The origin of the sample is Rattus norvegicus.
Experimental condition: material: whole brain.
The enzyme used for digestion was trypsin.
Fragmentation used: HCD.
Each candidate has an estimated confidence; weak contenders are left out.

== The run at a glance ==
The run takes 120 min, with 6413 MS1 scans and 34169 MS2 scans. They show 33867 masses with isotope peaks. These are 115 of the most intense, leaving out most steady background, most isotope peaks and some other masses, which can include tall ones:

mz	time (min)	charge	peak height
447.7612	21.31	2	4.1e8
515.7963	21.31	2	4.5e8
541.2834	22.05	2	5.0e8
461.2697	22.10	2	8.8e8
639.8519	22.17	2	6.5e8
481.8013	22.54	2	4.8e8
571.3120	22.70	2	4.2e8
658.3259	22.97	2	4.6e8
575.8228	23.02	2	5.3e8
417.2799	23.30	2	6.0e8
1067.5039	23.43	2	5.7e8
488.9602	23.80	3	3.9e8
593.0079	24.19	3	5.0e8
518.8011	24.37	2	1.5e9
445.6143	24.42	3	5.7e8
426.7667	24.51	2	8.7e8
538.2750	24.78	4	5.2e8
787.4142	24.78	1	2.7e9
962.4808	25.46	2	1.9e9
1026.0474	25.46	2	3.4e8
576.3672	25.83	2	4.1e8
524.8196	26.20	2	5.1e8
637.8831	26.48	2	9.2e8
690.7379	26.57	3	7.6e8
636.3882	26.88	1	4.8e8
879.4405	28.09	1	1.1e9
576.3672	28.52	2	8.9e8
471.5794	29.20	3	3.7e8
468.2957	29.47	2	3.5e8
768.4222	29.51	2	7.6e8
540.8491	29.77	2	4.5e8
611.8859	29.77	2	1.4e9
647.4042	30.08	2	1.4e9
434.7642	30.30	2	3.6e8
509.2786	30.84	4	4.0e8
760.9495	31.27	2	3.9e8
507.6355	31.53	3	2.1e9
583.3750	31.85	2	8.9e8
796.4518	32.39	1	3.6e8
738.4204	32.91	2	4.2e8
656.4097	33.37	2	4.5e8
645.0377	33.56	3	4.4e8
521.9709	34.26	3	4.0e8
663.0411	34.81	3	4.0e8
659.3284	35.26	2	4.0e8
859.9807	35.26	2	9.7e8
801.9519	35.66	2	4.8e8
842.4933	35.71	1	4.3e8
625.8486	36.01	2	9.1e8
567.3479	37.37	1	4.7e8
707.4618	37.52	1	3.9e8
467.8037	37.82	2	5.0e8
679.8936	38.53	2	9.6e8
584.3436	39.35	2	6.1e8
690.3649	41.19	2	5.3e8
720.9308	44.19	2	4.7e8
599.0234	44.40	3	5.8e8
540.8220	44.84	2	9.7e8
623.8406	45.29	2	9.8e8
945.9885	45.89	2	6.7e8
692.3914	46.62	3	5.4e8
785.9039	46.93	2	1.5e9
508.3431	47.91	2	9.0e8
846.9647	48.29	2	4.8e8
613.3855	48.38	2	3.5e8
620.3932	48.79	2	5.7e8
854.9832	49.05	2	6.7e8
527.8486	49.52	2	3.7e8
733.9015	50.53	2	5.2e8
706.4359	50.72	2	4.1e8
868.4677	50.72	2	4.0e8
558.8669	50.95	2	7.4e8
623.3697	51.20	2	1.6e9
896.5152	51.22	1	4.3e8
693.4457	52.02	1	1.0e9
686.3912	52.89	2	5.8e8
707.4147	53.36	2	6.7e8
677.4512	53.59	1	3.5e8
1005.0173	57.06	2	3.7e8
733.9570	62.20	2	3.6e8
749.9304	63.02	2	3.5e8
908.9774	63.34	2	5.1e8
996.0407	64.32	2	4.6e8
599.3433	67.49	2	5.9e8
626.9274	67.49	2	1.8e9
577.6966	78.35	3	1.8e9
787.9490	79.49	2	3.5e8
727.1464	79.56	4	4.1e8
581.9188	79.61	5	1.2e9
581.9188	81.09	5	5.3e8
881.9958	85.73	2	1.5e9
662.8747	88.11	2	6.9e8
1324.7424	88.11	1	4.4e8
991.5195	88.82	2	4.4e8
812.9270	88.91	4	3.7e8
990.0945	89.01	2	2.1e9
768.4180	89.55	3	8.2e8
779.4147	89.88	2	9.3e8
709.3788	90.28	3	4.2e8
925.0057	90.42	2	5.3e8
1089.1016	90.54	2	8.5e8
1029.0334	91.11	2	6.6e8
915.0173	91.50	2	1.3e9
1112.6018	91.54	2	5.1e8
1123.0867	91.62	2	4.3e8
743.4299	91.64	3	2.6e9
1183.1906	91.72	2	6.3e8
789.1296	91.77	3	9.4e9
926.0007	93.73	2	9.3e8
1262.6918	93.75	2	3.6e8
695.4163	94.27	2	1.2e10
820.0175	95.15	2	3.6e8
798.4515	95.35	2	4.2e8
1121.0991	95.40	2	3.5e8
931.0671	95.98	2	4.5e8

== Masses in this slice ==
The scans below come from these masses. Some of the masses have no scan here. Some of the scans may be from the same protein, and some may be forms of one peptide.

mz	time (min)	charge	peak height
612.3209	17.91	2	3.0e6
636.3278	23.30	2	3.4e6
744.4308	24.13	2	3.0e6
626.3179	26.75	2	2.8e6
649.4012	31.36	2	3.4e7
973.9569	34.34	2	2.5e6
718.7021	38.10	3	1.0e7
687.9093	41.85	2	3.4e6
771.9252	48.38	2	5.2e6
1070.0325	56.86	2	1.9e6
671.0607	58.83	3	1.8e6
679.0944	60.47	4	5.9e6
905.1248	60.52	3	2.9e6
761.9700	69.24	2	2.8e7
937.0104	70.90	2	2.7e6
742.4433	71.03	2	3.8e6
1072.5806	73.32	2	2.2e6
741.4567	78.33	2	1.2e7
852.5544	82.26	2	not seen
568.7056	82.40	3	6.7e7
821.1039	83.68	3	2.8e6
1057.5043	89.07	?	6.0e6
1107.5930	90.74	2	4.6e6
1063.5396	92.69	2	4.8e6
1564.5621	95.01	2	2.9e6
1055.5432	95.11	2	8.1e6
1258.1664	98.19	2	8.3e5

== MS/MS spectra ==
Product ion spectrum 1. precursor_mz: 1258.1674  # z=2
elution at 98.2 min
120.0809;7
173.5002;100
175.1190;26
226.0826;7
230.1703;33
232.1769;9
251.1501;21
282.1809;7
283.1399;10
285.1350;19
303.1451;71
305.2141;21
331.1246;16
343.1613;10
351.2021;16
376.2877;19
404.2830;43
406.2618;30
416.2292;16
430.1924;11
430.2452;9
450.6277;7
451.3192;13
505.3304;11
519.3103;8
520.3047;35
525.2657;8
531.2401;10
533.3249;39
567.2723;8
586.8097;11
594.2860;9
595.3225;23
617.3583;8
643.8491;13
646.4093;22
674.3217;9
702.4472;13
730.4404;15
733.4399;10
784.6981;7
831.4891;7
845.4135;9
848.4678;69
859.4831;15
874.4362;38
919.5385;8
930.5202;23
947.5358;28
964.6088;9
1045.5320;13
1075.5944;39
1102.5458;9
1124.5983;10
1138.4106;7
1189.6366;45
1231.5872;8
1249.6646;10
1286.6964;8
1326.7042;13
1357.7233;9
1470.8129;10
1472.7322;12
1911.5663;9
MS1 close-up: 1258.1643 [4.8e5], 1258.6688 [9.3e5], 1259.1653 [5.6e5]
Peptide: (tmtpro)-TNPLEAIQLELDTVNAQADR (99%)
Source protein: TSPY-like 1 (Tspyl1, Q642B1)
Fragment matches: 175.1190 (y1); 305.2141 (cleaved tag); 406.2618 (b1); 430.1924 (int(DTVN)); 520.3047 (b2); 617.3583 (b3); 674.3217 (y6); 702.4472 (a4); 730.4404 (b4); 831.4891 (a5); 859.4831 (b5); 874.4362 (y8); 930.5202 (b6); 1102.5458 (y10); 1231.5872 (y11); 1249.6646 (precursor-17(2+)); 1472.7322 (y13)

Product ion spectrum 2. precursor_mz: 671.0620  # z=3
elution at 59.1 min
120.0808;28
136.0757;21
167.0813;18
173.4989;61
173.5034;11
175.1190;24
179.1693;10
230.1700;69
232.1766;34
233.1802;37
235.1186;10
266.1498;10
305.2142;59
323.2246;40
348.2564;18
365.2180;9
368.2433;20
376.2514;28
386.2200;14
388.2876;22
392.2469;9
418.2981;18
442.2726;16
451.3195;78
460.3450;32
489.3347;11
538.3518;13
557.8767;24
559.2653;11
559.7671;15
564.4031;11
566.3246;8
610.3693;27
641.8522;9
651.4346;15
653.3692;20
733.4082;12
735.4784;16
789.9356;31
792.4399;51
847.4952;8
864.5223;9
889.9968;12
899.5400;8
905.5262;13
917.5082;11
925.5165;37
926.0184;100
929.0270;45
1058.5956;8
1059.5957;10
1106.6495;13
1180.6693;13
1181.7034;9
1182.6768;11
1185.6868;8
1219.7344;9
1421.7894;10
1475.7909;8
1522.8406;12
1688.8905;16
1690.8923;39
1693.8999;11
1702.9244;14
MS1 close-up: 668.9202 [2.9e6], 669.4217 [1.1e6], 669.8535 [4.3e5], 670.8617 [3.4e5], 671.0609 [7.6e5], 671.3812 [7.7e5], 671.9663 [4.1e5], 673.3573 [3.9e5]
Peptide: (tmtpro)-ALTSDILEEQRK(tmtpro) (99%)
Source protein: Ribosyldihydronicotinamide dehydrogenase [quinone] (Nqo2, Q6AY80)
Fragment matches: 305.2142 (cleaved tag); 348.2564 (a1); 368.2433 (y3(2+)); 376.2514 (b1); 451.3195 (y1); 489.3347 (b2); 610.3693 (y7(2+)); 735.4784 (y3); 792.4399 (b5); 847.4952 (y4-17); 864.5223 (y4); 905.5262 (b6); 1106.6495 (y6); 1219.7344 (y7); 1421.7894 (y9); 1522.8406 (y10)

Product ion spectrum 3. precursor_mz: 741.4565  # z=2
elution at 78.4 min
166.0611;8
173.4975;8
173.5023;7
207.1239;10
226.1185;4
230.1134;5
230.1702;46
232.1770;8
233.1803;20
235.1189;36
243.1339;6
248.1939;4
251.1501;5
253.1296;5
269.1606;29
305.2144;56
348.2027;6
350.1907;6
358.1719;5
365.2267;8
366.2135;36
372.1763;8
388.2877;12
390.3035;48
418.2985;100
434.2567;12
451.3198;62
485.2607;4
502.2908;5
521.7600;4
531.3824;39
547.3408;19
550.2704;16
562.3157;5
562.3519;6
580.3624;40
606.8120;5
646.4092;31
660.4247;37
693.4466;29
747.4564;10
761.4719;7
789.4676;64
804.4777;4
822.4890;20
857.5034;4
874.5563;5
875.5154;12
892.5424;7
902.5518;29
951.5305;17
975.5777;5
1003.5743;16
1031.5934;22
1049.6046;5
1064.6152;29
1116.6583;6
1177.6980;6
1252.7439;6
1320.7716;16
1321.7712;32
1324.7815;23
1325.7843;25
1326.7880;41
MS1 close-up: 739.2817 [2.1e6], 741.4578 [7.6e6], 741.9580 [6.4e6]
Peptide: (tmtpro)-ILEEIEK(tmtpro) (55%); else (tmtpro)-ILEELEK(tmtpro) (30%); else (tmtpro)-LLEEIEK(tmtpro) (5%); else (tmtpro)-LLEELEK(tmtpro) (5%)
Source protein: NMDA receptor synaptonuclear signaling and neuronal migration factor (Nsmf, Q9EPI6) (or a close relative)
Fragment matches, taking the likeliest candidate: 243.1339 (int(LE)); 305.2144 (cleaved tag); 372.1763 (int(LEE)); 390.3035 (a1); 418.2985 (b1); 451.3198 (y1); 485.2607 (int(LEEI)); 531.3824 (b2); 562.3519 (y2-18); 580.3624 (y2); 660.4247 (b3); 693.4466 (y3); 761.4719 (a4); 789.4676 (b4); 804.4777 (y4-18); 822.4890 (y4); 874.5563 (a5); 902.5518 (b5); 951.5305 (y5); 1031.5934 (b6); 1064.6152 (y6)

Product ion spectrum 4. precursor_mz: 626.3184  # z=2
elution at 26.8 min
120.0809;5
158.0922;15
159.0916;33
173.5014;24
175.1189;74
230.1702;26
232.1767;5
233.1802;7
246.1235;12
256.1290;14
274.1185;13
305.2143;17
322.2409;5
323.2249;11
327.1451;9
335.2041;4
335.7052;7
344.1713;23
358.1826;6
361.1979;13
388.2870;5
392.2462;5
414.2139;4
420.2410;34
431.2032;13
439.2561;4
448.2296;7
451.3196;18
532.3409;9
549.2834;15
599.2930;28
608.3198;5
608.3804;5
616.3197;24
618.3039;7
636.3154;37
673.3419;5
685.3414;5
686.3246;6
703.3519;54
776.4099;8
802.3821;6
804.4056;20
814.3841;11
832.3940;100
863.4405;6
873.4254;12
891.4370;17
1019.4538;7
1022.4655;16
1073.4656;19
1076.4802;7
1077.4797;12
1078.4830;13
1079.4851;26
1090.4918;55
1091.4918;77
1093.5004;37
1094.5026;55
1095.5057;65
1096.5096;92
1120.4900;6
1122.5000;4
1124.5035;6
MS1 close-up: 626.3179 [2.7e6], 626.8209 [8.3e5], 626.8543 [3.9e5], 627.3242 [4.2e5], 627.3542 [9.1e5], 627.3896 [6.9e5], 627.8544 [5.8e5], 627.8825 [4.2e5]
Peptide: (tmtpro)-DESPASWR (99%)
Source protein: Protein phosphatase 1 regulatory subunit 12A (Ppp1r12a, Q10728)
Fragment matches: 158.0922 (y1-17); 159.0916 (Imm-W); 175.1189 (y1); 246.1235 (int(SW-28)); 256.1290 (int(SPA)); 274.1185 (int(SW)); 305.2143 (cleaved tag); 344.1713 (y2-17); 361.1979 (y2); 392.2462 (a1); 420.2410 (b1); 431.2032 (y3-17); 448.2296 (y3); 549.2834 (b2); 599.2930 (y5-17); 608.3198 (a3); 616.3197 (y5); 618.3039 (b3-18); 636.3154 (b3); 685.3414 (y6-18); 686.3246 (y6-17); 703.3519 (y6); 776.4099 (a5); 804.4056 (b5); 814.3841 (y7-18); 832.3940 (y7); 863.4405 (a6); 873.4254 (b6-18); 891.4370 (b6)

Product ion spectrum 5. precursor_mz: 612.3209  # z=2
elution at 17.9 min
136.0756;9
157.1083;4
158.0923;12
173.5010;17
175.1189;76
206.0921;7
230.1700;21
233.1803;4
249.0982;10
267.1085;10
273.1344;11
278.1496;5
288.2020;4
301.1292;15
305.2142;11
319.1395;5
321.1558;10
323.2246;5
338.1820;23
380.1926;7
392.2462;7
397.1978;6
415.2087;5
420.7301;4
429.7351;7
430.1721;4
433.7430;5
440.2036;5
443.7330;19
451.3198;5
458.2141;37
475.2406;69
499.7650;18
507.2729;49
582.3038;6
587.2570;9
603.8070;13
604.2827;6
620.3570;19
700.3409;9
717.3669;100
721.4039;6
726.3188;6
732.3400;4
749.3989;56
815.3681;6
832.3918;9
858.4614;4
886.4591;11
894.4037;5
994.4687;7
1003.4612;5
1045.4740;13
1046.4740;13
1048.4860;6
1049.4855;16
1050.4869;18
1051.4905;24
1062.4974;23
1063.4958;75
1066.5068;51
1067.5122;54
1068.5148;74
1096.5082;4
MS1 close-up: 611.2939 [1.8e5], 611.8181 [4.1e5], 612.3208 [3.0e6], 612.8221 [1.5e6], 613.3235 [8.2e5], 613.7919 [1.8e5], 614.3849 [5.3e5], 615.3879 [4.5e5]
Peptide: (tmtpro)-SDIEHYR (99%)
Source protein: RIKEN cDNA D430041D05 gene like (G2, A0A8I6GJS5)
Fragment matches: 136.0756 (Imm-Y); 157.1083 (y1-18); 158.0923 (y1-17); 175.1189 (y1); 249.0982 (int(EH-18)); 267.1085 (int(EH)); 273.1344 (int(HY-28)); 301.1292 (int(HY)); 305.2142 (cleaved tag); 321.1558 (y2-17); 338.1820 (y2); 380.1926 (int(IEH)); 392.2462 (b1); 430.1721 (int(EHY)); 443.7330 (b5(2+)); 458.2141 (y3-17); 475.2406 (y3); 507.2729 (b2); 587.2570 (y4-17); 603.8070 (precursor-17(2+)); 604.2827 (y4); 620.3570 (b3); 700.3409 (y5-17); 717.3669 (y5); 721.4039 (a4); 749.3989 (b4); 815.3681 (y6-17); 832.3918 (y6); 858.4614 (a5); 886.4591 (b5)

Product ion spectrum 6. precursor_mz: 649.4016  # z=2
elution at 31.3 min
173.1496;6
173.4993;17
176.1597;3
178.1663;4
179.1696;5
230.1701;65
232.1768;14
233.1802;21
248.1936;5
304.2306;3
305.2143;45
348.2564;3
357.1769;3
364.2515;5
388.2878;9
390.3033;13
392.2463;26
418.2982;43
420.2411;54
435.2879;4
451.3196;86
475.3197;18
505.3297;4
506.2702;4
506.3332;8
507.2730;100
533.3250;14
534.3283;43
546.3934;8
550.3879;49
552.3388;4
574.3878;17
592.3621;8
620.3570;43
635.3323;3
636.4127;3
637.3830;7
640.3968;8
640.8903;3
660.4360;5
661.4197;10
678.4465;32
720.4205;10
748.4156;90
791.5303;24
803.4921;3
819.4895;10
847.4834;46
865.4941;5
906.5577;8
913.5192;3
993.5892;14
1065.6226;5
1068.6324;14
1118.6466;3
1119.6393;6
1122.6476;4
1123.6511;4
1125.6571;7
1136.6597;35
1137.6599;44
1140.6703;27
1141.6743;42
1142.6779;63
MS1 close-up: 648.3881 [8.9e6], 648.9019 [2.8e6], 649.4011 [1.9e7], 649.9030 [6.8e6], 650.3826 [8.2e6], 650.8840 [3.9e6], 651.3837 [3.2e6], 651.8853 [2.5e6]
Peptide: (tmtpro)-SDLGGIK(tmtpro) (75%)
Source protein: Cathepsin D (Ctsd, P24268), if the peptide is right
Fragment matches: 305.2143 (cleaved tag); 364.2515 (a1); 392.2463 (b1); 451.3196 (y1); 507.2730 (b2); 546.3934 (y2-18); 592.3621 (a3); 620.3570 (b3); 640.3968 (precursor-18(2+)); 640.8903 (precursor-17(2+)); 660.4360 (y4-18); 661.4197 (y4-17); 678.4465 (y4); 791.5303 (y5); 819.4895 (a6); 847.4834 (b6); 906.5577 (y6)

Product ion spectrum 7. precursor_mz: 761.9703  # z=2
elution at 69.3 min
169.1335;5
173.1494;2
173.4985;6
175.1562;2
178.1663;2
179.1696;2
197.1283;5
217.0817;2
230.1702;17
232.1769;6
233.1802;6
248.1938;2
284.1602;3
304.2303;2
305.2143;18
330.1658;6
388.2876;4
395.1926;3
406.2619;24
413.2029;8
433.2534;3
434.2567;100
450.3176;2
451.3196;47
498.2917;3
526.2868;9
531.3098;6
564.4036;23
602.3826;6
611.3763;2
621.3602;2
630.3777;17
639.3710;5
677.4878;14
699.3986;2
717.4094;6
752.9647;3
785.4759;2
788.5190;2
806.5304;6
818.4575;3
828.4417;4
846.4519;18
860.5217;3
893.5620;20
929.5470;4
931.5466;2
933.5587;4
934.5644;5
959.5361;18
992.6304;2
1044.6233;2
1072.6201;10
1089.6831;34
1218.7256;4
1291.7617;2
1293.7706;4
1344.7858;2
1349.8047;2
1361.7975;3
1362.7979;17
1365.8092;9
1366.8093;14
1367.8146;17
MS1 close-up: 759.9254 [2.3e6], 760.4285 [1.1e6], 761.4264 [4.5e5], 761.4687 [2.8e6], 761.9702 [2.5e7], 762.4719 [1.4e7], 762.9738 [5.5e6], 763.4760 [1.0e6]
Peptide: (tmtpro)-EPVSELLK(tmtpro) (99%)
Source protein: Cathepsin D (Ctsd, P24268)
Fragment matches: 169.1335 (int(PV-28)); 197.1283 (int(PV)); 217.0817 (int(SE)); 284.1602 (int(PVS)); 305.2143 (cleaved tag); 330.1658 (int(SEL)); 406.2619 (a1); 413.2029 (int(PVSE)); 434.2567 (b1); 451.3196 (y1); 526.2868 (int(PVSEL)); 531.3098 (b2); 564.4036 (y2); 602.3826 (a3); 630.3777 (b3); 639.3710 (int(PVSELL)); 677.4878 (y3); 699.3986 (b4-18); 717.4094 (b4); 752.9647 (precursor-18(2+)); 788.5190 (y4-18); 806.5304 (y4); 818.4575 (a5); 828.4417 (b5-18); 846.4519 (b5); 893.5620 (y5); 931.5466 (a6); 959.5361 (b6); 992.6304 (y6); 1044.6233 (a7); 1072.6201 (b7); 1089.6831 (y7)

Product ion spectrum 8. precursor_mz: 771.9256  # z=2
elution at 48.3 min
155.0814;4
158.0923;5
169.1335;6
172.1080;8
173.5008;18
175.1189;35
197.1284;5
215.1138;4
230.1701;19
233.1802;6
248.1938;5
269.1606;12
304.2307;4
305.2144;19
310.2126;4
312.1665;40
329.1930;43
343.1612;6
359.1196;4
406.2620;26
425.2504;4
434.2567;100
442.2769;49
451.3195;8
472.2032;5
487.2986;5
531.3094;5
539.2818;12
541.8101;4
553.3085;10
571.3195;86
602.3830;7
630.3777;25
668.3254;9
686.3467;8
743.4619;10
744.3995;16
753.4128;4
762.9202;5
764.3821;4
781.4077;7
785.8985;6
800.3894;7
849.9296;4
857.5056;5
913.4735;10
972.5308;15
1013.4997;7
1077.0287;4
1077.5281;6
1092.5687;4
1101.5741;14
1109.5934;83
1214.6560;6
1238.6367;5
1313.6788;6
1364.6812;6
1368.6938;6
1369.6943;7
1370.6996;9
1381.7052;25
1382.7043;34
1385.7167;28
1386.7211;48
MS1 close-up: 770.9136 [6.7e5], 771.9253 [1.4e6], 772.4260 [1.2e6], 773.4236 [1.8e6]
Peptide: (tmtpro)-EPVLNDELPGR (99%)
Source protein: Flavin-containing monooxygenase 1 (Fmo1, P36365)
Fragment matches: 155.0814 (int(PG)); 158.0923 (y1-17); 169.1335 (int(PV-28)); 175.1189 (y1); 197.1284 (int(PV)); 215.1138 (y2-17); 305.2144 (cleaved tag); 310.2126 (int(PVL)); 312.1665 (y3-17); 329.1930 (y3); 343.1612 (int(LND)); 359.1196 (int(NDE)); 406.2620 (a1); 425.2504 (y4-17); 434.2567 (b1); 442.2769 (y4); 472.2032 (int(LNDE)); 531.3094 (b2); 539.2818 (int(PVLND)); 553.3085 (y5-18); 571.3195 (y5); 602.3830 (a3); 630.3777 (b3); 668.3254 (int(PVLNDE)); 686.3467 (y6); 743.4619 (b4); 762.9202 (precursor-18(2+)); 800.3894 (y7); 857.5056 (b5); 913.4735 (y8); 972.5308 (b6); 1092.5687 (y10-17); 1101.5741 (b7); 1109.5934 (y10); 1214.6560 (b8)

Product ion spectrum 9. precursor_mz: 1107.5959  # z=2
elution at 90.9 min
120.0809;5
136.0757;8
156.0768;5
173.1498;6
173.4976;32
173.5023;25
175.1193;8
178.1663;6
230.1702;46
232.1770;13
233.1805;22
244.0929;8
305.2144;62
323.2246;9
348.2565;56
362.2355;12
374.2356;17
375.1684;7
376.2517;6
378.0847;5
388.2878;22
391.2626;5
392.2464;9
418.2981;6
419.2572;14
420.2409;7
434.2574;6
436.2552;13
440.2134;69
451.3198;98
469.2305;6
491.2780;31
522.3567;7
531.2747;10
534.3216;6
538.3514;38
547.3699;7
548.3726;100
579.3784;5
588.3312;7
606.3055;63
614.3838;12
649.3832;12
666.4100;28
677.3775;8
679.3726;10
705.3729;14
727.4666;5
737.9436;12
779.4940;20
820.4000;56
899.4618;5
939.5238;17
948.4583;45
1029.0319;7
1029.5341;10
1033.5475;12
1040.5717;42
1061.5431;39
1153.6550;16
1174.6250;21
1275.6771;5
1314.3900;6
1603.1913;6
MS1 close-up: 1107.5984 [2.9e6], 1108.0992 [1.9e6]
Peptide: (tmtpro)-GEDVDQLITC(cam)IQSK(tmtpro) (99%)
Source protein: Pyridoxal-dependent decarboxylase domain-containing protein 1 (Pdxdc1, A0A1W2Q6L1)
Fragment matches: 244.0929 (int(DQ)); 305.2144 (cleaved tag); 362.2355 (b1); 375.1684 (int(ITC(cam))); 451.3198 (y1); 491.2780 (b2); 538.3514 (y2); 606.3055 (b3); 649.3832 (y3-17); 666.4100 (y3); 677.3775 (a4); 705.3729 (b4); 779.4940 (y4); 820.4000 (b5); 939.5238 (y5); 948.4583 (b6); 1033.5475 (a7); 1040.5717 (y6); 1061.5431 (b7); 1153.6550 (y7); 1174.6250 (b8); 1275.6771 (b9)

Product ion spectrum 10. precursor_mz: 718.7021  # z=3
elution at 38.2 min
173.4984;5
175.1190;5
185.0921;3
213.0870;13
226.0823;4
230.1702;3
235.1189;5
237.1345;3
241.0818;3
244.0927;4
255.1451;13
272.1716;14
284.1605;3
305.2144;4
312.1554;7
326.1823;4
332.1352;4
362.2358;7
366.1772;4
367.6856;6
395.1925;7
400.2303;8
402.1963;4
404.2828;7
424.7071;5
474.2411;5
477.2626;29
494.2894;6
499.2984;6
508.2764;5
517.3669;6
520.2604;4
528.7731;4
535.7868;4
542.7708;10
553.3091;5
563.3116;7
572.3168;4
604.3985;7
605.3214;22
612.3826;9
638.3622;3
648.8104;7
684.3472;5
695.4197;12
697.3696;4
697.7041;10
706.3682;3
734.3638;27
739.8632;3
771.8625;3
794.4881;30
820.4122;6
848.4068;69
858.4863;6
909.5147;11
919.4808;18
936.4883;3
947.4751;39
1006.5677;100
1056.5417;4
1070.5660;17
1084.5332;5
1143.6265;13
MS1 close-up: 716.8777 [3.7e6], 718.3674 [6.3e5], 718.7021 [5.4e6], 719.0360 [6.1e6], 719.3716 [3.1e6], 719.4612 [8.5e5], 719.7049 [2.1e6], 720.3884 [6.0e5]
Peptide: (tmtpro)-GDQENVHPDVM(ox)LVQPR (99%)
Source protein: Importin subunit beta-1 (Kpnb1, P52296)
Fragment matches: 175.1190 (y1); 185.0921 (int(PD-28)); 213.0870 (int(PD)); 235.1189 (int(HP)); 237.1345 (int(VH)); 244.0927 (int(DQ)); 255.1451 (y2-17); 272.1716 (y2); 305.2144 (cleaved tag); 312.1554 (int(PDV)); 362.2358 (b1); 400.2303 (y3); 477.2626 (b2); 499.2984 (y4); 535.7868 (y9(2+)); 542.7708 (b7(2+)); 605.3214 (b3); 612.3826 (y5); 648.8104 (b9(2+)); 695.4197 (y6-64); 697.3696 (precursor-64(3+)); 706.3682 (a4); 734.3638 (b4); 771.8625 (b11(2+)); 794.4881 (y7-64); 820.4122 (a5); 848.4068 (b5); 858.4863 (y7); 909.5147 (y8-64); 919.4808 (a6); 947.4751 (b6); 1006.5677 (y9-64); 1056.5417 (a7); 1070.5660 (y9); 1084.5332 (b7); 1143.6265 (y10-64)

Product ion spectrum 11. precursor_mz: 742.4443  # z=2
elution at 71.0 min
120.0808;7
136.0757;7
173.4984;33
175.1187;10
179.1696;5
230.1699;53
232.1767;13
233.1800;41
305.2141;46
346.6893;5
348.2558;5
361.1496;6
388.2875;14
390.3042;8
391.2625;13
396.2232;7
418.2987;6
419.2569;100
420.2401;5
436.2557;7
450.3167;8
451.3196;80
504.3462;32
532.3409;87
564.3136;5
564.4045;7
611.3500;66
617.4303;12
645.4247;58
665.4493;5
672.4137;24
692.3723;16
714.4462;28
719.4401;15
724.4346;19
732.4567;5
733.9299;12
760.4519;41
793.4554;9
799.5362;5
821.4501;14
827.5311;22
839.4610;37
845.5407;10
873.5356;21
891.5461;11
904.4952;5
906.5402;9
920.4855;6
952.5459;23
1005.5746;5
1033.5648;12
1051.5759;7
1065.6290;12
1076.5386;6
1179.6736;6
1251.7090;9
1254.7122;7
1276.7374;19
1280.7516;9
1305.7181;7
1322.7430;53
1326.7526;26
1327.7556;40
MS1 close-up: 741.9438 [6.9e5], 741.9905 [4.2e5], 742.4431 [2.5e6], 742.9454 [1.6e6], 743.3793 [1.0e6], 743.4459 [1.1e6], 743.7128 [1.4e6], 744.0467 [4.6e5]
Peptide: (tmtpro)-LNLDLC(cam)K(tmtpro) (95%)
Source protein: Coiled-coil domain containing 73 (Ccdc73, F1M0U1)
Fragment matches: 305.2141 (cleaved tag); 390.3042 (a1); 418.2987 (b1); 451.3196 (y1); 504.3462 (a2); 532.3409 (b2); 611.3500 (y2); 617.4303 (a3); 645.4247 (b3); 724.4346 (y3); 732.4567 (a4); 733.9299 (precursor-17(2+)); 760.4519 (b4); 821.4501 (y4-18); 839.4610 (y4); 845.5407 (a5); 873.5356 (b5); 952.5459 (y5); 1005.5746 (a6); 1033.5648 (b6)

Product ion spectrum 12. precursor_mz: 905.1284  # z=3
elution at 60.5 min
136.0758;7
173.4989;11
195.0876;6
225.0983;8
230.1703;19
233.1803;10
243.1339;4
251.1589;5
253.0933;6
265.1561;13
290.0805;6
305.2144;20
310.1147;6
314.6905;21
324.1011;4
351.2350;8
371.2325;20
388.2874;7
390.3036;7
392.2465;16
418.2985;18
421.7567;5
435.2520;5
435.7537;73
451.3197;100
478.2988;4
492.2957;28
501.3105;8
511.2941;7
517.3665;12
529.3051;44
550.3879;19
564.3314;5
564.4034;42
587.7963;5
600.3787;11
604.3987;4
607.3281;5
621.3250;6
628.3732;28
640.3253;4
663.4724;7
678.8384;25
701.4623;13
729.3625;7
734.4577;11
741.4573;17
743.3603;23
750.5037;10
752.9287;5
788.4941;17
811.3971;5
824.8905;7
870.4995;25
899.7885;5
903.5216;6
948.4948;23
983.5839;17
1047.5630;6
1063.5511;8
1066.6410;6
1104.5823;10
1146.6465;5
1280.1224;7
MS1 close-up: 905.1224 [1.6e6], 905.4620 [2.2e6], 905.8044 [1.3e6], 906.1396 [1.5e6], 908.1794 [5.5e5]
Peptide: (tmtpro)-SHVLELYC(cam)ESQC(cam)DSHLK(tmtpro) (90%)
Source protein: Neural cell adhesion molecule L1-like protein (Chl1, M0RC17)
Fragment matches: 136.0758 (Imm-Y); 225.0983 (int(SH)); 243.1339 (int(LE)); 265.1561 (b2(2+)); 290.0805 (int(C(cam)E)); 305.2144 (cleaved tag); 314.6905 (b3(2+)); 324.1011 (int(YC(cam))); 351.2350 (y3(2+)); 371.2325 (b4(2+)); 392.2465 (b1); 435.7537 (b5(2+)); 451.3197 (y1); 492.2957 (b6(2+)); 501.3105 (a2); 511.2941 (b2-18); 529.3051 (b2); 564.4034 (y2); 587.7963 (y7-17(2+)); 600.3787 (a3); 628.3732 (b3); 701.4623 (y3); 741.4573 (b4); 788.4941 (y4); 870.4995 (b5); 903.5216 (y5); 983.5839 (b6); 1063.5511 (y6); 1146.6465 (b7)

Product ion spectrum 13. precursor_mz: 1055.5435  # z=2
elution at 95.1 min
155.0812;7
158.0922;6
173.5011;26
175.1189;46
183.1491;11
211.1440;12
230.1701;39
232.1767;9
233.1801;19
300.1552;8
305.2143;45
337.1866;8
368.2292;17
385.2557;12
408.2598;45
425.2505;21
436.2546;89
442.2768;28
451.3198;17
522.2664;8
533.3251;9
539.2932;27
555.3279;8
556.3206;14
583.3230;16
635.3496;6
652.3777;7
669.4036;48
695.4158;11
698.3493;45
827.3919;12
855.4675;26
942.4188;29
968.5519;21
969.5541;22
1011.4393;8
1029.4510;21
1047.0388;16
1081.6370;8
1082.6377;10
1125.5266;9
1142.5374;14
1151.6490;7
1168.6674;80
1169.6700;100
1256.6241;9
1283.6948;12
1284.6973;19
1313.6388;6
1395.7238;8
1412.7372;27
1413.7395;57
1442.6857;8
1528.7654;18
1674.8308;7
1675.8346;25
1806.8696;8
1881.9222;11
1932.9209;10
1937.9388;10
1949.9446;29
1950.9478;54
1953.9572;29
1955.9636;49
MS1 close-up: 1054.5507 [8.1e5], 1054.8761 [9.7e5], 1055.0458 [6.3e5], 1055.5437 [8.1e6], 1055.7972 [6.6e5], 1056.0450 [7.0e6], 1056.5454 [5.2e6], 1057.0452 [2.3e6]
Peptide: (tmtpro)-MFDEDSILGELNGPLR (99%)
Source protein: Potassium/sodium hyperpolarization-activated cyclic nucleotide-gated channel 2 (Hcn2, Q9JKA9)
Fragment matches: 155.0812 (int(GP)); 158.0922 (y1-17); 175.1189 (y1); 183.1491 (int(PL-28)); 211.1440 (int(PL)); 300.1552 (int(LGE)); 305.2143 (cleaved tag); 368.2292 (y3-17); 385.2557 (y3); 408.2598 (a1); 425.2505 (y4-17); 436.2546 (b1); 442.2768 (y4); 539.2932 (y5-17); 555.3279 (a2); 556.3206 (y5); 583.3230 (b2); 652.3777 (y6-17); 669.4036 (y6); 698.3493 (b3); 827.3919 (b4); 855.4675 (y8); 942.4188 (b5); 968.5519 (y9); 969.5541 (y9 13C); 1011.4393 (b6-18); 1029.4510 (b6); 1047.0388 (precursor-17(2+)); 1081.6370 (y10); 1082.6377 (y10 13C); 1142.5374 (b7); 1151.6490 (y11-17); 1168.6674 (y11); 1169.6700 (y11 13C); 1283.6948 (y12); 1412.7372 (y13); 1674.8308 (y15)

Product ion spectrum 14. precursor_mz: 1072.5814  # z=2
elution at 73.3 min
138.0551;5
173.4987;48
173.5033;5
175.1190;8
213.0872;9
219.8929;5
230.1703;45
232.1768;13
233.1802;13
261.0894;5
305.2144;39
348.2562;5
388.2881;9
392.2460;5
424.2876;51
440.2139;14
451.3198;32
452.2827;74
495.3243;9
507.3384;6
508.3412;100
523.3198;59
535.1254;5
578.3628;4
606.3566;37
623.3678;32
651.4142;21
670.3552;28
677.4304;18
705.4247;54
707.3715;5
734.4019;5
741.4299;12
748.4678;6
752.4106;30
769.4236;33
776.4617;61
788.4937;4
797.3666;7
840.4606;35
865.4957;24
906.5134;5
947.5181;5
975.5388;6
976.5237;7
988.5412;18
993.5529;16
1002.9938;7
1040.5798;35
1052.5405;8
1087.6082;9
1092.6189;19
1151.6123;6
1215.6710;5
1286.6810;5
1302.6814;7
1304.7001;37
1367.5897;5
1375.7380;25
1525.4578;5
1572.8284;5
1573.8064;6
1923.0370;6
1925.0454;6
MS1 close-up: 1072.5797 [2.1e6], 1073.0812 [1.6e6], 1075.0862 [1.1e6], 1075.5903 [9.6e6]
Peptide: (tmtpro)-FAM(ox)VAPDVQIEDGK(tmtpro) (99%)
Source protein: SUMO-activating enzyme subunit 2 (Uba2, B1WC32)
Fragment matches: 213.0872 (int(PD)); 305.2144 (cleaved tag); 424.2876 (a1); 440.2139 (int(PDVQ)); 451.3198 (y1); 452.2827 (b1); 495.3243 (a2); 508.3412 (y2); 523.3198 (b2); 606.3566 (b3-64); 623.3678 (y3); 670.3552 (b3); 705.4247 (b4-64); 734.4019 (y4-18); 741.4299 (a4); 752.4106 (y4); 769.4236 (b4); 776.4617 (b5-64); 840.4606 (b5); 865.4957 (y5); 975.5388 (y6-18); 976.5237 (y6-17); 988.5412 (b7-64); 993.5529 (y6); 1040.5798 (precursor-64(2+)); 1052.5405 (b7); 1087.6082 (b8-64); 1092.6189 (y7); 1151.6123 (b8); 1215.6710 (b9-64); 1286.6810 (y9-18); 1304.7001 (y9); 1375.7380 (y10); 1572.8284 (b12-64)

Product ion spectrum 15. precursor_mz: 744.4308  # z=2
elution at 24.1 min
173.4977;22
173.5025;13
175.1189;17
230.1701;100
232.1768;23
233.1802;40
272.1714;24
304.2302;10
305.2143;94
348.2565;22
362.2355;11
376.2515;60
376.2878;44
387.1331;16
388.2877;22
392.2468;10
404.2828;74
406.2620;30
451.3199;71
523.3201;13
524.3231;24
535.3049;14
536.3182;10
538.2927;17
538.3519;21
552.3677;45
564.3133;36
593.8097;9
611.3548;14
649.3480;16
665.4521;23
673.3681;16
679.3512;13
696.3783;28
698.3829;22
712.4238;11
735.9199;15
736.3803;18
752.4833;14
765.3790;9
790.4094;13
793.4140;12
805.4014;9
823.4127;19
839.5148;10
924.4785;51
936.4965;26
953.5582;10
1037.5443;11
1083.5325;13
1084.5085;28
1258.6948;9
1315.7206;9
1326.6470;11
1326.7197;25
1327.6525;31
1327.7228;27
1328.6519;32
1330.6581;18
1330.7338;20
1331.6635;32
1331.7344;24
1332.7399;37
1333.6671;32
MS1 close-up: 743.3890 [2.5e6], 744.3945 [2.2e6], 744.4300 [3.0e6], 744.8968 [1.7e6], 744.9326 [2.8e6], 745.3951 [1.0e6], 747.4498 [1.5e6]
Peptide: (tmtpro)-TENSSLTK(tmtpro) (99%)
Source protein: Kinectin 1 (Ktn1, A0A8I6A4W2)
Fragment matches: 305.2143 (cleaved tag); 406.2620 (b1); 451.3199 (y1); 535.3049 (b2); 552.3677 (y2); 649.3480 (b3); 665.4521 (y3); 735.9199 (precursor-17(2+)); 736.3803 (b4); 752.4833 (y4); 805.4014 (b5-18); 823.4127 (b5); 839.5148 (y5); 936.4965 (b6); 953.5582 (y6); 1037.5443 (b7)

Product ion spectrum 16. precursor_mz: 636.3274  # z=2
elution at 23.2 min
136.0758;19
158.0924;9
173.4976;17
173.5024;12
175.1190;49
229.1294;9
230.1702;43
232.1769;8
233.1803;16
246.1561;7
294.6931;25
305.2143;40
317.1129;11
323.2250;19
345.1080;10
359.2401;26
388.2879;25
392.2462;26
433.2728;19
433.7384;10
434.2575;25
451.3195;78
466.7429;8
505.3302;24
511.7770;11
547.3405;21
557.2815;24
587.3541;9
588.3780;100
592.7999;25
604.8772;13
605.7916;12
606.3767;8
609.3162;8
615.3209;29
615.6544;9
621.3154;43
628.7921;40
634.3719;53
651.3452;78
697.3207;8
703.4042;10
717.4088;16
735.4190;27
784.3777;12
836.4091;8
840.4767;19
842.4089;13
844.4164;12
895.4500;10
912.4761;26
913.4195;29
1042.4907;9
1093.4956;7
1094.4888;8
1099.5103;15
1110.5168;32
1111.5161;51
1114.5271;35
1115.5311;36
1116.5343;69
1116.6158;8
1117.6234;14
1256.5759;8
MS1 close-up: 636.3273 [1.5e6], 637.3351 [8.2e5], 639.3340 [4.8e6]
Peptide: (tmtpro)-GGSDYELAR (90%)
Source protein: 1-phosphatidylinositol 3-phosphate 5-kinase (Pikfyve, A0A8I5YBG1)
Fragment matches: 136.0758 (Imm-Y); 158.0924 (y1-17); 175.1190 (y1); 229.1294 (y2-17); 246.1561 (y2); 305.2143 (cleaved tag); 359.2401 (y3); 621.3154 (b4); 651.3452 (y5); 784.3777 (b5); 913.4195 (b6)

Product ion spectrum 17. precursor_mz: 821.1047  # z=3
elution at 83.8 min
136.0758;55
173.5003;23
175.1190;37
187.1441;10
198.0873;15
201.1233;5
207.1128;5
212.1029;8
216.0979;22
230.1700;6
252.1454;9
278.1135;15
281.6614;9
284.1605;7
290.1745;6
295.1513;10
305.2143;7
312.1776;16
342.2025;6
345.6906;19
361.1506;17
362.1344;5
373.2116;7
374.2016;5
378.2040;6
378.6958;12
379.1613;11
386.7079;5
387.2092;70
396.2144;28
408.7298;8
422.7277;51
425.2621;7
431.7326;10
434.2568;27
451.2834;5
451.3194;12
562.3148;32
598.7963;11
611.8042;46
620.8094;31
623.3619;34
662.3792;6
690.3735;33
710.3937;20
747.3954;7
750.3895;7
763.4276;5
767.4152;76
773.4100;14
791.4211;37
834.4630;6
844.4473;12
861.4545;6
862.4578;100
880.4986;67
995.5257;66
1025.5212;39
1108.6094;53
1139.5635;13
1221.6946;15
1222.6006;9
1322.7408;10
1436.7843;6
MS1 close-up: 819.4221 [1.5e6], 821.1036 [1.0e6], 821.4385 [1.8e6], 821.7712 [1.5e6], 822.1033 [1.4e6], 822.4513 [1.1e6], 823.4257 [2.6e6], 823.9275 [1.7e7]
Peptide: (tmtpro)-EQQTAYNTLLDLGSPTLHR (99%)
Source protein: RCG46046 (Astn1, A6ID38)
Fragment matches: 136.0758 (Imm-Y); 175.1190 (y1); 198.0873 (int(NT-18)); 216.0979 (int(NT)); 278.1135 (int(YN)); 295.1513 (y2-17); 305.2143 (cleaved tag); 312.1776 (y2); 342.2025 (int(LLD)); 361.1506 (int(YNT-18)); 379.1613 (int(YNT)); 425.2621 (y3); 434.2568 (b1); 562.3148 (b2); 623.3619 (y5); 662.3792 (a3); 690.3735 (b3); 710.3937 (y6); 750.3895 (y7-17); 763.4276 (a4); 767.4152 (y7); 773.4100 (b4-18); 791.4211 (b4); 834.4630 (a5); 844.4473 (b5-18); 862.4578 (b5); 880.4986 (y8); 995.5257 (y9); 1025.5212 (b6); 1108.6094 (y10); 1139.5635 (b7); 1221.6946 (y11); 1222.6006 (b8-18); 1322.7408 (y12); 1436.7843 (y13)

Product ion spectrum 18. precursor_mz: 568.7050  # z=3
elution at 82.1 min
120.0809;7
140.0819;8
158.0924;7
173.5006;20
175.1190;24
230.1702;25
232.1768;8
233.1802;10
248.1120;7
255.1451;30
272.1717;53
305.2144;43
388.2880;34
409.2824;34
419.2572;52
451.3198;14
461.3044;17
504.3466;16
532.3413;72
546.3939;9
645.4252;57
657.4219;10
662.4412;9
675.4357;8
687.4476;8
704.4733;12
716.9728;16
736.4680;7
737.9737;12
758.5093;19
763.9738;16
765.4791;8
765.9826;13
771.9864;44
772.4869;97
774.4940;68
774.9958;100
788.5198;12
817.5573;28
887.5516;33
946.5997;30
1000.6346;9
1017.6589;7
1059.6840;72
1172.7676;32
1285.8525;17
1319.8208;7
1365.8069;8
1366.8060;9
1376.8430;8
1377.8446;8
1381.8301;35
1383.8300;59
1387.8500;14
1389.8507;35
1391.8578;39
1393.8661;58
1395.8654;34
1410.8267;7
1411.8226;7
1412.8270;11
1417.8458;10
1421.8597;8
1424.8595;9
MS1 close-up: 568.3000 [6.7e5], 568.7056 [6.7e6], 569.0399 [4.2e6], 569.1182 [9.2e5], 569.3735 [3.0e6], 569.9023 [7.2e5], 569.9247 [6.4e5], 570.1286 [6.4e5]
Peptide: (tmtpro)-NLILELK(tmtpro)PR (99%)
Source protein: Unconventional myosin-Va (Myo5a, Q9QYF3)
Fragment matches: 158.0924 (y1-17); 175.1190 (y1); 255.1451 (y2-17); 272.1717 (y2); 305.2144 (cleaved tag); 409.2824 (y4(2+)); 419.2572 (b1); 504.3466 (a2); 532.3413 (b2); 645.4252 (b3); 657.4219 (int(ELK(tmtpro)-18)); 675.4357 (int(ELK(tmtpro))); 687.4476 (y3-17); 704.4733 (y3); 716.9728 (b7(2+)); 758.5093 (b4); 772.4869 (int(ELK(tmtpro)P)); 788.5198 (int(LELK(tmtpro))); 817.5573 (y4); 887.5516 (b5); 946.5997 (y5); 1000.6346 (b6); 1059.6840 (y6); 1172.7676 (y7); 1285.8525 (y8)

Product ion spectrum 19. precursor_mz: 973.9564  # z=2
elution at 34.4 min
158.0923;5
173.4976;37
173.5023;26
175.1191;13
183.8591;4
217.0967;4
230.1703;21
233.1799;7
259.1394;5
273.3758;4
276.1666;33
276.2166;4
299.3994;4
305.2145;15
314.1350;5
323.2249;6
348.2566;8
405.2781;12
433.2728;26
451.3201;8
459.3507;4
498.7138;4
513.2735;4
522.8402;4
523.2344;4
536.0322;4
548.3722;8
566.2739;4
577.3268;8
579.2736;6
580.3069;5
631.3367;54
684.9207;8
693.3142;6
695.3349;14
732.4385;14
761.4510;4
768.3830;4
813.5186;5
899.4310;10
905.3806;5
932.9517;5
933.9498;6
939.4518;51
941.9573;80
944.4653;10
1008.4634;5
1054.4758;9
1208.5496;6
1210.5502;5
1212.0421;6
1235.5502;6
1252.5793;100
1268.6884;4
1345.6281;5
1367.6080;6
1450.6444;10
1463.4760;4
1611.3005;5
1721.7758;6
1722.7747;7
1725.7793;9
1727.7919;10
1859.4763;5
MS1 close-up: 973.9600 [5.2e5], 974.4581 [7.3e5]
Peptide: (tmtpro)-QM(ox)DPTDFVNSSETR (99%)
Source protein: Cytoplasmic linker associated protein 1 (Clasp1, F1LNQ9)
Fragment matches: 158.0923 (y1-17); 175.1191 (y1); 259.1394 (y2-17); 276.1666 (y2); 305.2145 (cleaved tag); 314.1350 (int(DPT)); 405.2781 (a1); 433.2728 (b1); 579.2736 (y5); 580.3069 (b2); 631.3367 (b3-64); 693.3142 (y6); 695.3349 (b3); 939.4518 (y8); 941.9573 (precursor-64(2+)); 944.4653 (b6-64); 1008.4634 (b6); 1054.4758 (y9); 1235.5502 (y11-17); 1252.5793 (y11); 1367.6080 (y12); 1450.6444 (y13-64)

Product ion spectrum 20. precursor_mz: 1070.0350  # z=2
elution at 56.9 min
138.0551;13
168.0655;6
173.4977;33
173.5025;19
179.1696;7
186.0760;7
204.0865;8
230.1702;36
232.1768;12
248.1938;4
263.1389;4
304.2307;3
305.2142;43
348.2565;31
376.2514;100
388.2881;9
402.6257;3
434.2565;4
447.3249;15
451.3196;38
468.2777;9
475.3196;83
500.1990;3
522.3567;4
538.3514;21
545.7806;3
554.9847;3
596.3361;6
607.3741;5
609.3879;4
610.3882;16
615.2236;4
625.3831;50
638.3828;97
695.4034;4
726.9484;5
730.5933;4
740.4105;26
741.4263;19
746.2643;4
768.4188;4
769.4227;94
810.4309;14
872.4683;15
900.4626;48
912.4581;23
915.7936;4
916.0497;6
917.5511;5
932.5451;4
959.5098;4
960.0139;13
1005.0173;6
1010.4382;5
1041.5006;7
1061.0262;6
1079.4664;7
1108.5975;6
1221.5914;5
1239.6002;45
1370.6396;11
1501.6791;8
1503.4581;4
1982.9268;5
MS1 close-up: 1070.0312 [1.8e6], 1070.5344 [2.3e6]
Peptide: (tmtpro)-AVYMMPTEGDDSSK(tmtpro) (99%)
Source protein: Ubiquitin carboxyl-terminal hydrolase 7 (Usp7, Q4VSI4)
Fragment matches: 263.1389 (int(VY)); 305.2142 (cleaved tag); 348.2565 (a1); 376.2514 (b1); 447.3249 (a2); 451.3196 (y1); 475.3196 (b2); 500.1990 (int(PTEGD)); 538.3514 (y2); 607.3741 (y3-18); 610.3882 (a3); 615.2236 (int(PTEGDD)); 625.3831 (y3); 638.3828 (b3); 740.4105 (y4); 741.4263 (a4); 769.4227 (b4); 872.4683 (a5); 900.4626 (b5); 912.4581 (y6); 1041.5006 (y7); 1061.0262 (precursor-18(2+)); 1221.5914 (y9-18); 1239.6002 (y9); 1370.6396 (y10); 1501.6791 (y11)

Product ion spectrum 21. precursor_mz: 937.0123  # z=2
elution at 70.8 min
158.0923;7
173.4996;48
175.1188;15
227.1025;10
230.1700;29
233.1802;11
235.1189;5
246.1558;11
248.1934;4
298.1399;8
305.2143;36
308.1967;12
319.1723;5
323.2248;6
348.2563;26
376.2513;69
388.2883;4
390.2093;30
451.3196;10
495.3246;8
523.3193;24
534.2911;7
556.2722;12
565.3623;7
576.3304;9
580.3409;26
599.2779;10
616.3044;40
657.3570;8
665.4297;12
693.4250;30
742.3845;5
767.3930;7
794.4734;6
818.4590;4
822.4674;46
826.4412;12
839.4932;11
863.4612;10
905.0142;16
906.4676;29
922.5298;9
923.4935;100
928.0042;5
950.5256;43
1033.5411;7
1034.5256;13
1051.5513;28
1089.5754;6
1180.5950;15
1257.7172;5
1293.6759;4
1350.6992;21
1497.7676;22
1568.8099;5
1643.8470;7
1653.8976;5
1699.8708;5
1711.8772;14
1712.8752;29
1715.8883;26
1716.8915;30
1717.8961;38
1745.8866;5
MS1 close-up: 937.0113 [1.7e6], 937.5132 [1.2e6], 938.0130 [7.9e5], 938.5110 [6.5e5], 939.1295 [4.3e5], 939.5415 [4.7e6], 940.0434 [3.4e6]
Peptide: (tmtpro)-AFGLEQPPLPEASGR (99%)
Source protein: NMDA receptor synaptonuclear signaling and neuronal migration factor (Nsmf, Q9EPI6)
Fragment matches: 158.0923 (y1-17); 175.1188 (y1); 227.1025 (int(PE)); 298.1399 (int(PEA)); 305.2143 (cleaved tag); 308.1967 (int(PPL)); 319.1723 (y3); 348.2563 (a1); 376.2513 (b1); 390.2093 (y4); 495.3246 (a2); 523.3193 (b2); 534.2911 (int(PPLPE)); 580.3409 (b3); 599.2779 (y6-17); 616.3044 (y6); 665.4297 (a4); 693.4250 (b4); 794.4734 (a5); 822.4674 (b5); 826.4412 (y8); 906.4676 (y9-17); 922.5298 (a6); 923.4935 (y9); 928.0042 (precursor-18(2+)); 950.5256 (b6); 1033.5411 (y10-18); 1034.5256 (y10-17); 1051.5513 (y10); 1180.5950 (y11); 1257.7172 (b9); 1293.6759 (y12); 1350.6992 (y13); 1497.7676 (y14)

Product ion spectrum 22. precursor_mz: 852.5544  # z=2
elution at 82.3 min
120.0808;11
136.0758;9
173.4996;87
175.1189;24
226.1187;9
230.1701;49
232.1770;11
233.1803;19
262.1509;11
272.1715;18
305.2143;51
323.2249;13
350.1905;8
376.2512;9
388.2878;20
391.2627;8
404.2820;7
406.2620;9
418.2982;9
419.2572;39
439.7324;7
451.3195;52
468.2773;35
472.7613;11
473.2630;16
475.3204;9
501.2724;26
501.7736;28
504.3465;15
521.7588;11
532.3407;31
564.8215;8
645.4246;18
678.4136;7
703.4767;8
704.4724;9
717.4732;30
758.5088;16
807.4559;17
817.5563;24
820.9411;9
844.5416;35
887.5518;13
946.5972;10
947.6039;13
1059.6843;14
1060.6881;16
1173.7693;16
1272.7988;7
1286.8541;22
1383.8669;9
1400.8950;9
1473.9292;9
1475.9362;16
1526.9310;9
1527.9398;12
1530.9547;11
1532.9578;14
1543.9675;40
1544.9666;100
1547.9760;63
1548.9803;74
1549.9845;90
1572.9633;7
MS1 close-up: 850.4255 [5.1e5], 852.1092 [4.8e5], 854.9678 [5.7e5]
Same neutral mass as scan 18, in a different charge state and at about the same time. Recurring here: that scan's b4, b5, y1, y2, y3, y4, y5 and y6.
Peptide: (tmtpro)-NLILELK(tmtpro)PR (99%)
Source protein: Unconventional myosin-Va (Myo5a, Q9QYF3)
Fragment matches: 175.1189 (y1); 272.1715 (y2); 305.2143 (cleaved tag); 391.2627 (a1); 419.2572 (b1); 504.3465 (a2); 532.3407 (b2); 645.4246 (b3); 704.4724 (y3); 758.5088 (b4); 817.5563 (y4); 887.5518 (b5); 946.5972 (y5); 1059.6843 (y6); 1060.6881 (y6 13C)

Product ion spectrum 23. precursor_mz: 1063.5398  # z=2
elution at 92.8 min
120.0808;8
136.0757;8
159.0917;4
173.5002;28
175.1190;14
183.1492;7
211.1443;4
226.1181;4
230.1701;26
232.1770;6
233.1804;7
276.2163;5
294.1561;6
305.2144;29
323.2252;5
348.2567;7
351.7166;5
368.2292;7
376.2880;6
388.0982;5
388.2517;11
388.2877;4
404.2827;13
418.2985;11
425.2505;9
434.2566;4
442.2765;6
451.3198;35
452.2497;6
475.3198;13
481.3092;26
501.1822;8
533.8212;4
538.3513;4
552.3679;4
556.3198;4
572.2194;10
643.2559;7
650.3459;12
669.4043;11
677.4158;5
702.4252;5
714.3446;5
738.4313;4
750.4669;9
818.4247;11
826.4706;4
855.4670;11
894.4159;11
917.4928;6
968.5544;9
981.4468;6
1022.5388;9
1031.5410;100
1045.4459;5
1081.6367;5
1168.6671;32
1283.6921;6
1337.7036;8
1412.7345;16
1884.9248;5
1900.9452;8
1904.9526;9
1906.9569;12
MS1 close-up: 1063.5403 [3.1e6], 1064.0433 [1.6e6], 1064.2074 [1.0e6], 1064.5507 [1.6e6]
Relative to scan 13, this peptide measures about 15.99 Da heavier. Recurring here: scan 13's y5, y6, y8, y9, y10, y11, y12 and y13. Shifted by that mass: that scan's b1 to 452.2497, b3 to 714.3446, b6 to 1045.4459.
Peptide: (tmtpro)-M(ox)FDEDSILGELNGPLR (99%)
Source protein: Potassium/sodium hyperpolarization-activated cyclic nucleotide-gated channel 2 (Hcn2, Q9JKA9)
Fragment matches: 120.0808 (Imm-F); 175.1190 (y1); 305.2144 (cleaved tag); 368.2292 (y3-17); 425.2505 (y4-17); 442.2765 (y4); 452.2497 (b1); 556.3198 (y5); 650.3459 (b3-64); 669.4043 (y6); 714.3446 (b3); 855.4670 (y8); 894.4159 (b5-64); 968.5544 (y9); 981.4468 (b6-64); 1031.5410 (precursor-64(2+)); 1045.4459 (b6); 1081.6367 (y10); 1168.6671 (y11); 1283.6921 (y12); 1412.7345 (y13)

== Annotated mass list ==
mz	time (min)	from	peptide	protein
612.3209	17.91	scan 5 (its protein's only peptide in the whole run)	(tmtpro)-SDIEHYR	RIKEN cDNA D430041D05 gene like (A0A8I6GJS5) (rests on one peptide)
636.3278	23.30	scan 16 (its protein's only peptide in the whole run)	(tmtpro)-GGSDYELAR	Pikfyve (rests on one peptide)
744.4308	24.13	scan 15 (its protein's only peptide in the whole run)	(tmtpro)-TENSSLTK(tmtpro)	Ktn1 (rests on one peptide)
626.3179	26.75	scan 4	(tmtpro)-DESPASWR	Ppp1r12a
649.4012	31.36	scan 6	(tmtpro)-SDLGGIK(tmtpro) (uncertain)	Ctsd, if the peptide is right
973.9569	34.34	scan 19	(tmtpro)-QM(ox)DPTDFVNSSETR	Clasp1
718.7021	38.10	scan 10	(tmtpro)-GDQENVHPDVM(ox)LVQPR	Kpnb1
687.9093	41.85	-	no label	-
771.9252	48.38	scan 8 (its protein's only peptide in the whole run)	(tmtpro)-EPVLNDELPGR	Fmo1 (rests on one peptide)
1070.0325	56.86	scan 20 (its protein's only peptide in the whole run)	(tmtpro)-AVYMMPTEGDDSSK(tmtpro)	Usp7 (rests on one peptide)
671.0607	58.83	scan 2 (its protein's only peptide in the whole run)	(tmtpro)-ALTSDILEEQRK(tmtpro)	Nqo2 (rests on one peptide)
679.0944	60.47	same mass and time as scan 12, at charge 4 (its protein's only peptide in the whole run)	(tmtpro)-SHVLELYC(cam)ESQC(cam)DSHLK(tmtpro)	Chl1 (rests on one peptide)
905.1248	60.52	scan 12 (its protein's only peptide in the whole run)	(tmtpro)-SHVLELYC(cam)ESQC(cam)DSHLK(tmtpro)	Chl1 (rests on one peptide)
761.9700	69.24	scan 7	(tmtpro)-EPVSELLK(tmtpro)	Ctsd
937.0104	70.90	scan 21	(tmtpro)-AFGLEQPPLPEASGR	Nsmf
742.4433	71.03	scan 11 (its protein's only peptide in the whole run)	(tmtpro)-LNLDLC(cam)K(tmtpro)	Ccdc73 (rests on one peptide)
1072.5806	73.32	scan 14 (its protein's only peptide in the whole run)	(tmtpro)-FAM(ox)VAPDVQIEDGK(tmtpro)	Uba2 (rests on one peptide)
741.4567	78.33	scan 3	(tmtpro)-ILEEIEK(tmtpro) (I or L uncertain)	Nsmf (or a close relative)
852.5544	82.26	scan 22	(tmtpro)-NLILELK(tmtpro)PR	Myo5a
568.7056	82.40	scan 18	(tmtpro)-NLILELK(tmtpro)PR	Myo5a
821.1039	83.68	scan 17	(tmtpro)-EQQTAYNTLLDLGSPTLHR	Astn1
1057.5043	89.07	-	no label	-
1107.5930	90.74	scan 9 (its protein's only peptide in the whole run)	(tmtpro)-GEDVDQLITC(cam)IQSK(tmtpro)	Pdxdc1 (rests on one peptide)
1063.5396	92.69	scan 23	(tmtpro)-M(ox)FDEDSILGELNGPLR	Hcn2
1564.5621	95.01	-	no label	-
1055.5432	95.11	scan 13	(tmtpro)-MFDEDSILGELNGPLR	Hcn2
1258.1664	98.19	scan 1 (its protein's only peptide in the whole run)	(tmtpro)-TNPLEAIQLELDTVNAQADR	Tspyl1 (rests on one peptide)

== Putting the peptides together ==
- Scans 3 and 21: 2 peptides of NMDA receptor synaptonuclear signaling and neuronal migration factor (Nsmf, Q9EPI6). These scans cover residues 183-197 and 389-395 of its 532 residues. 1 of the peptides could also come from a close relative.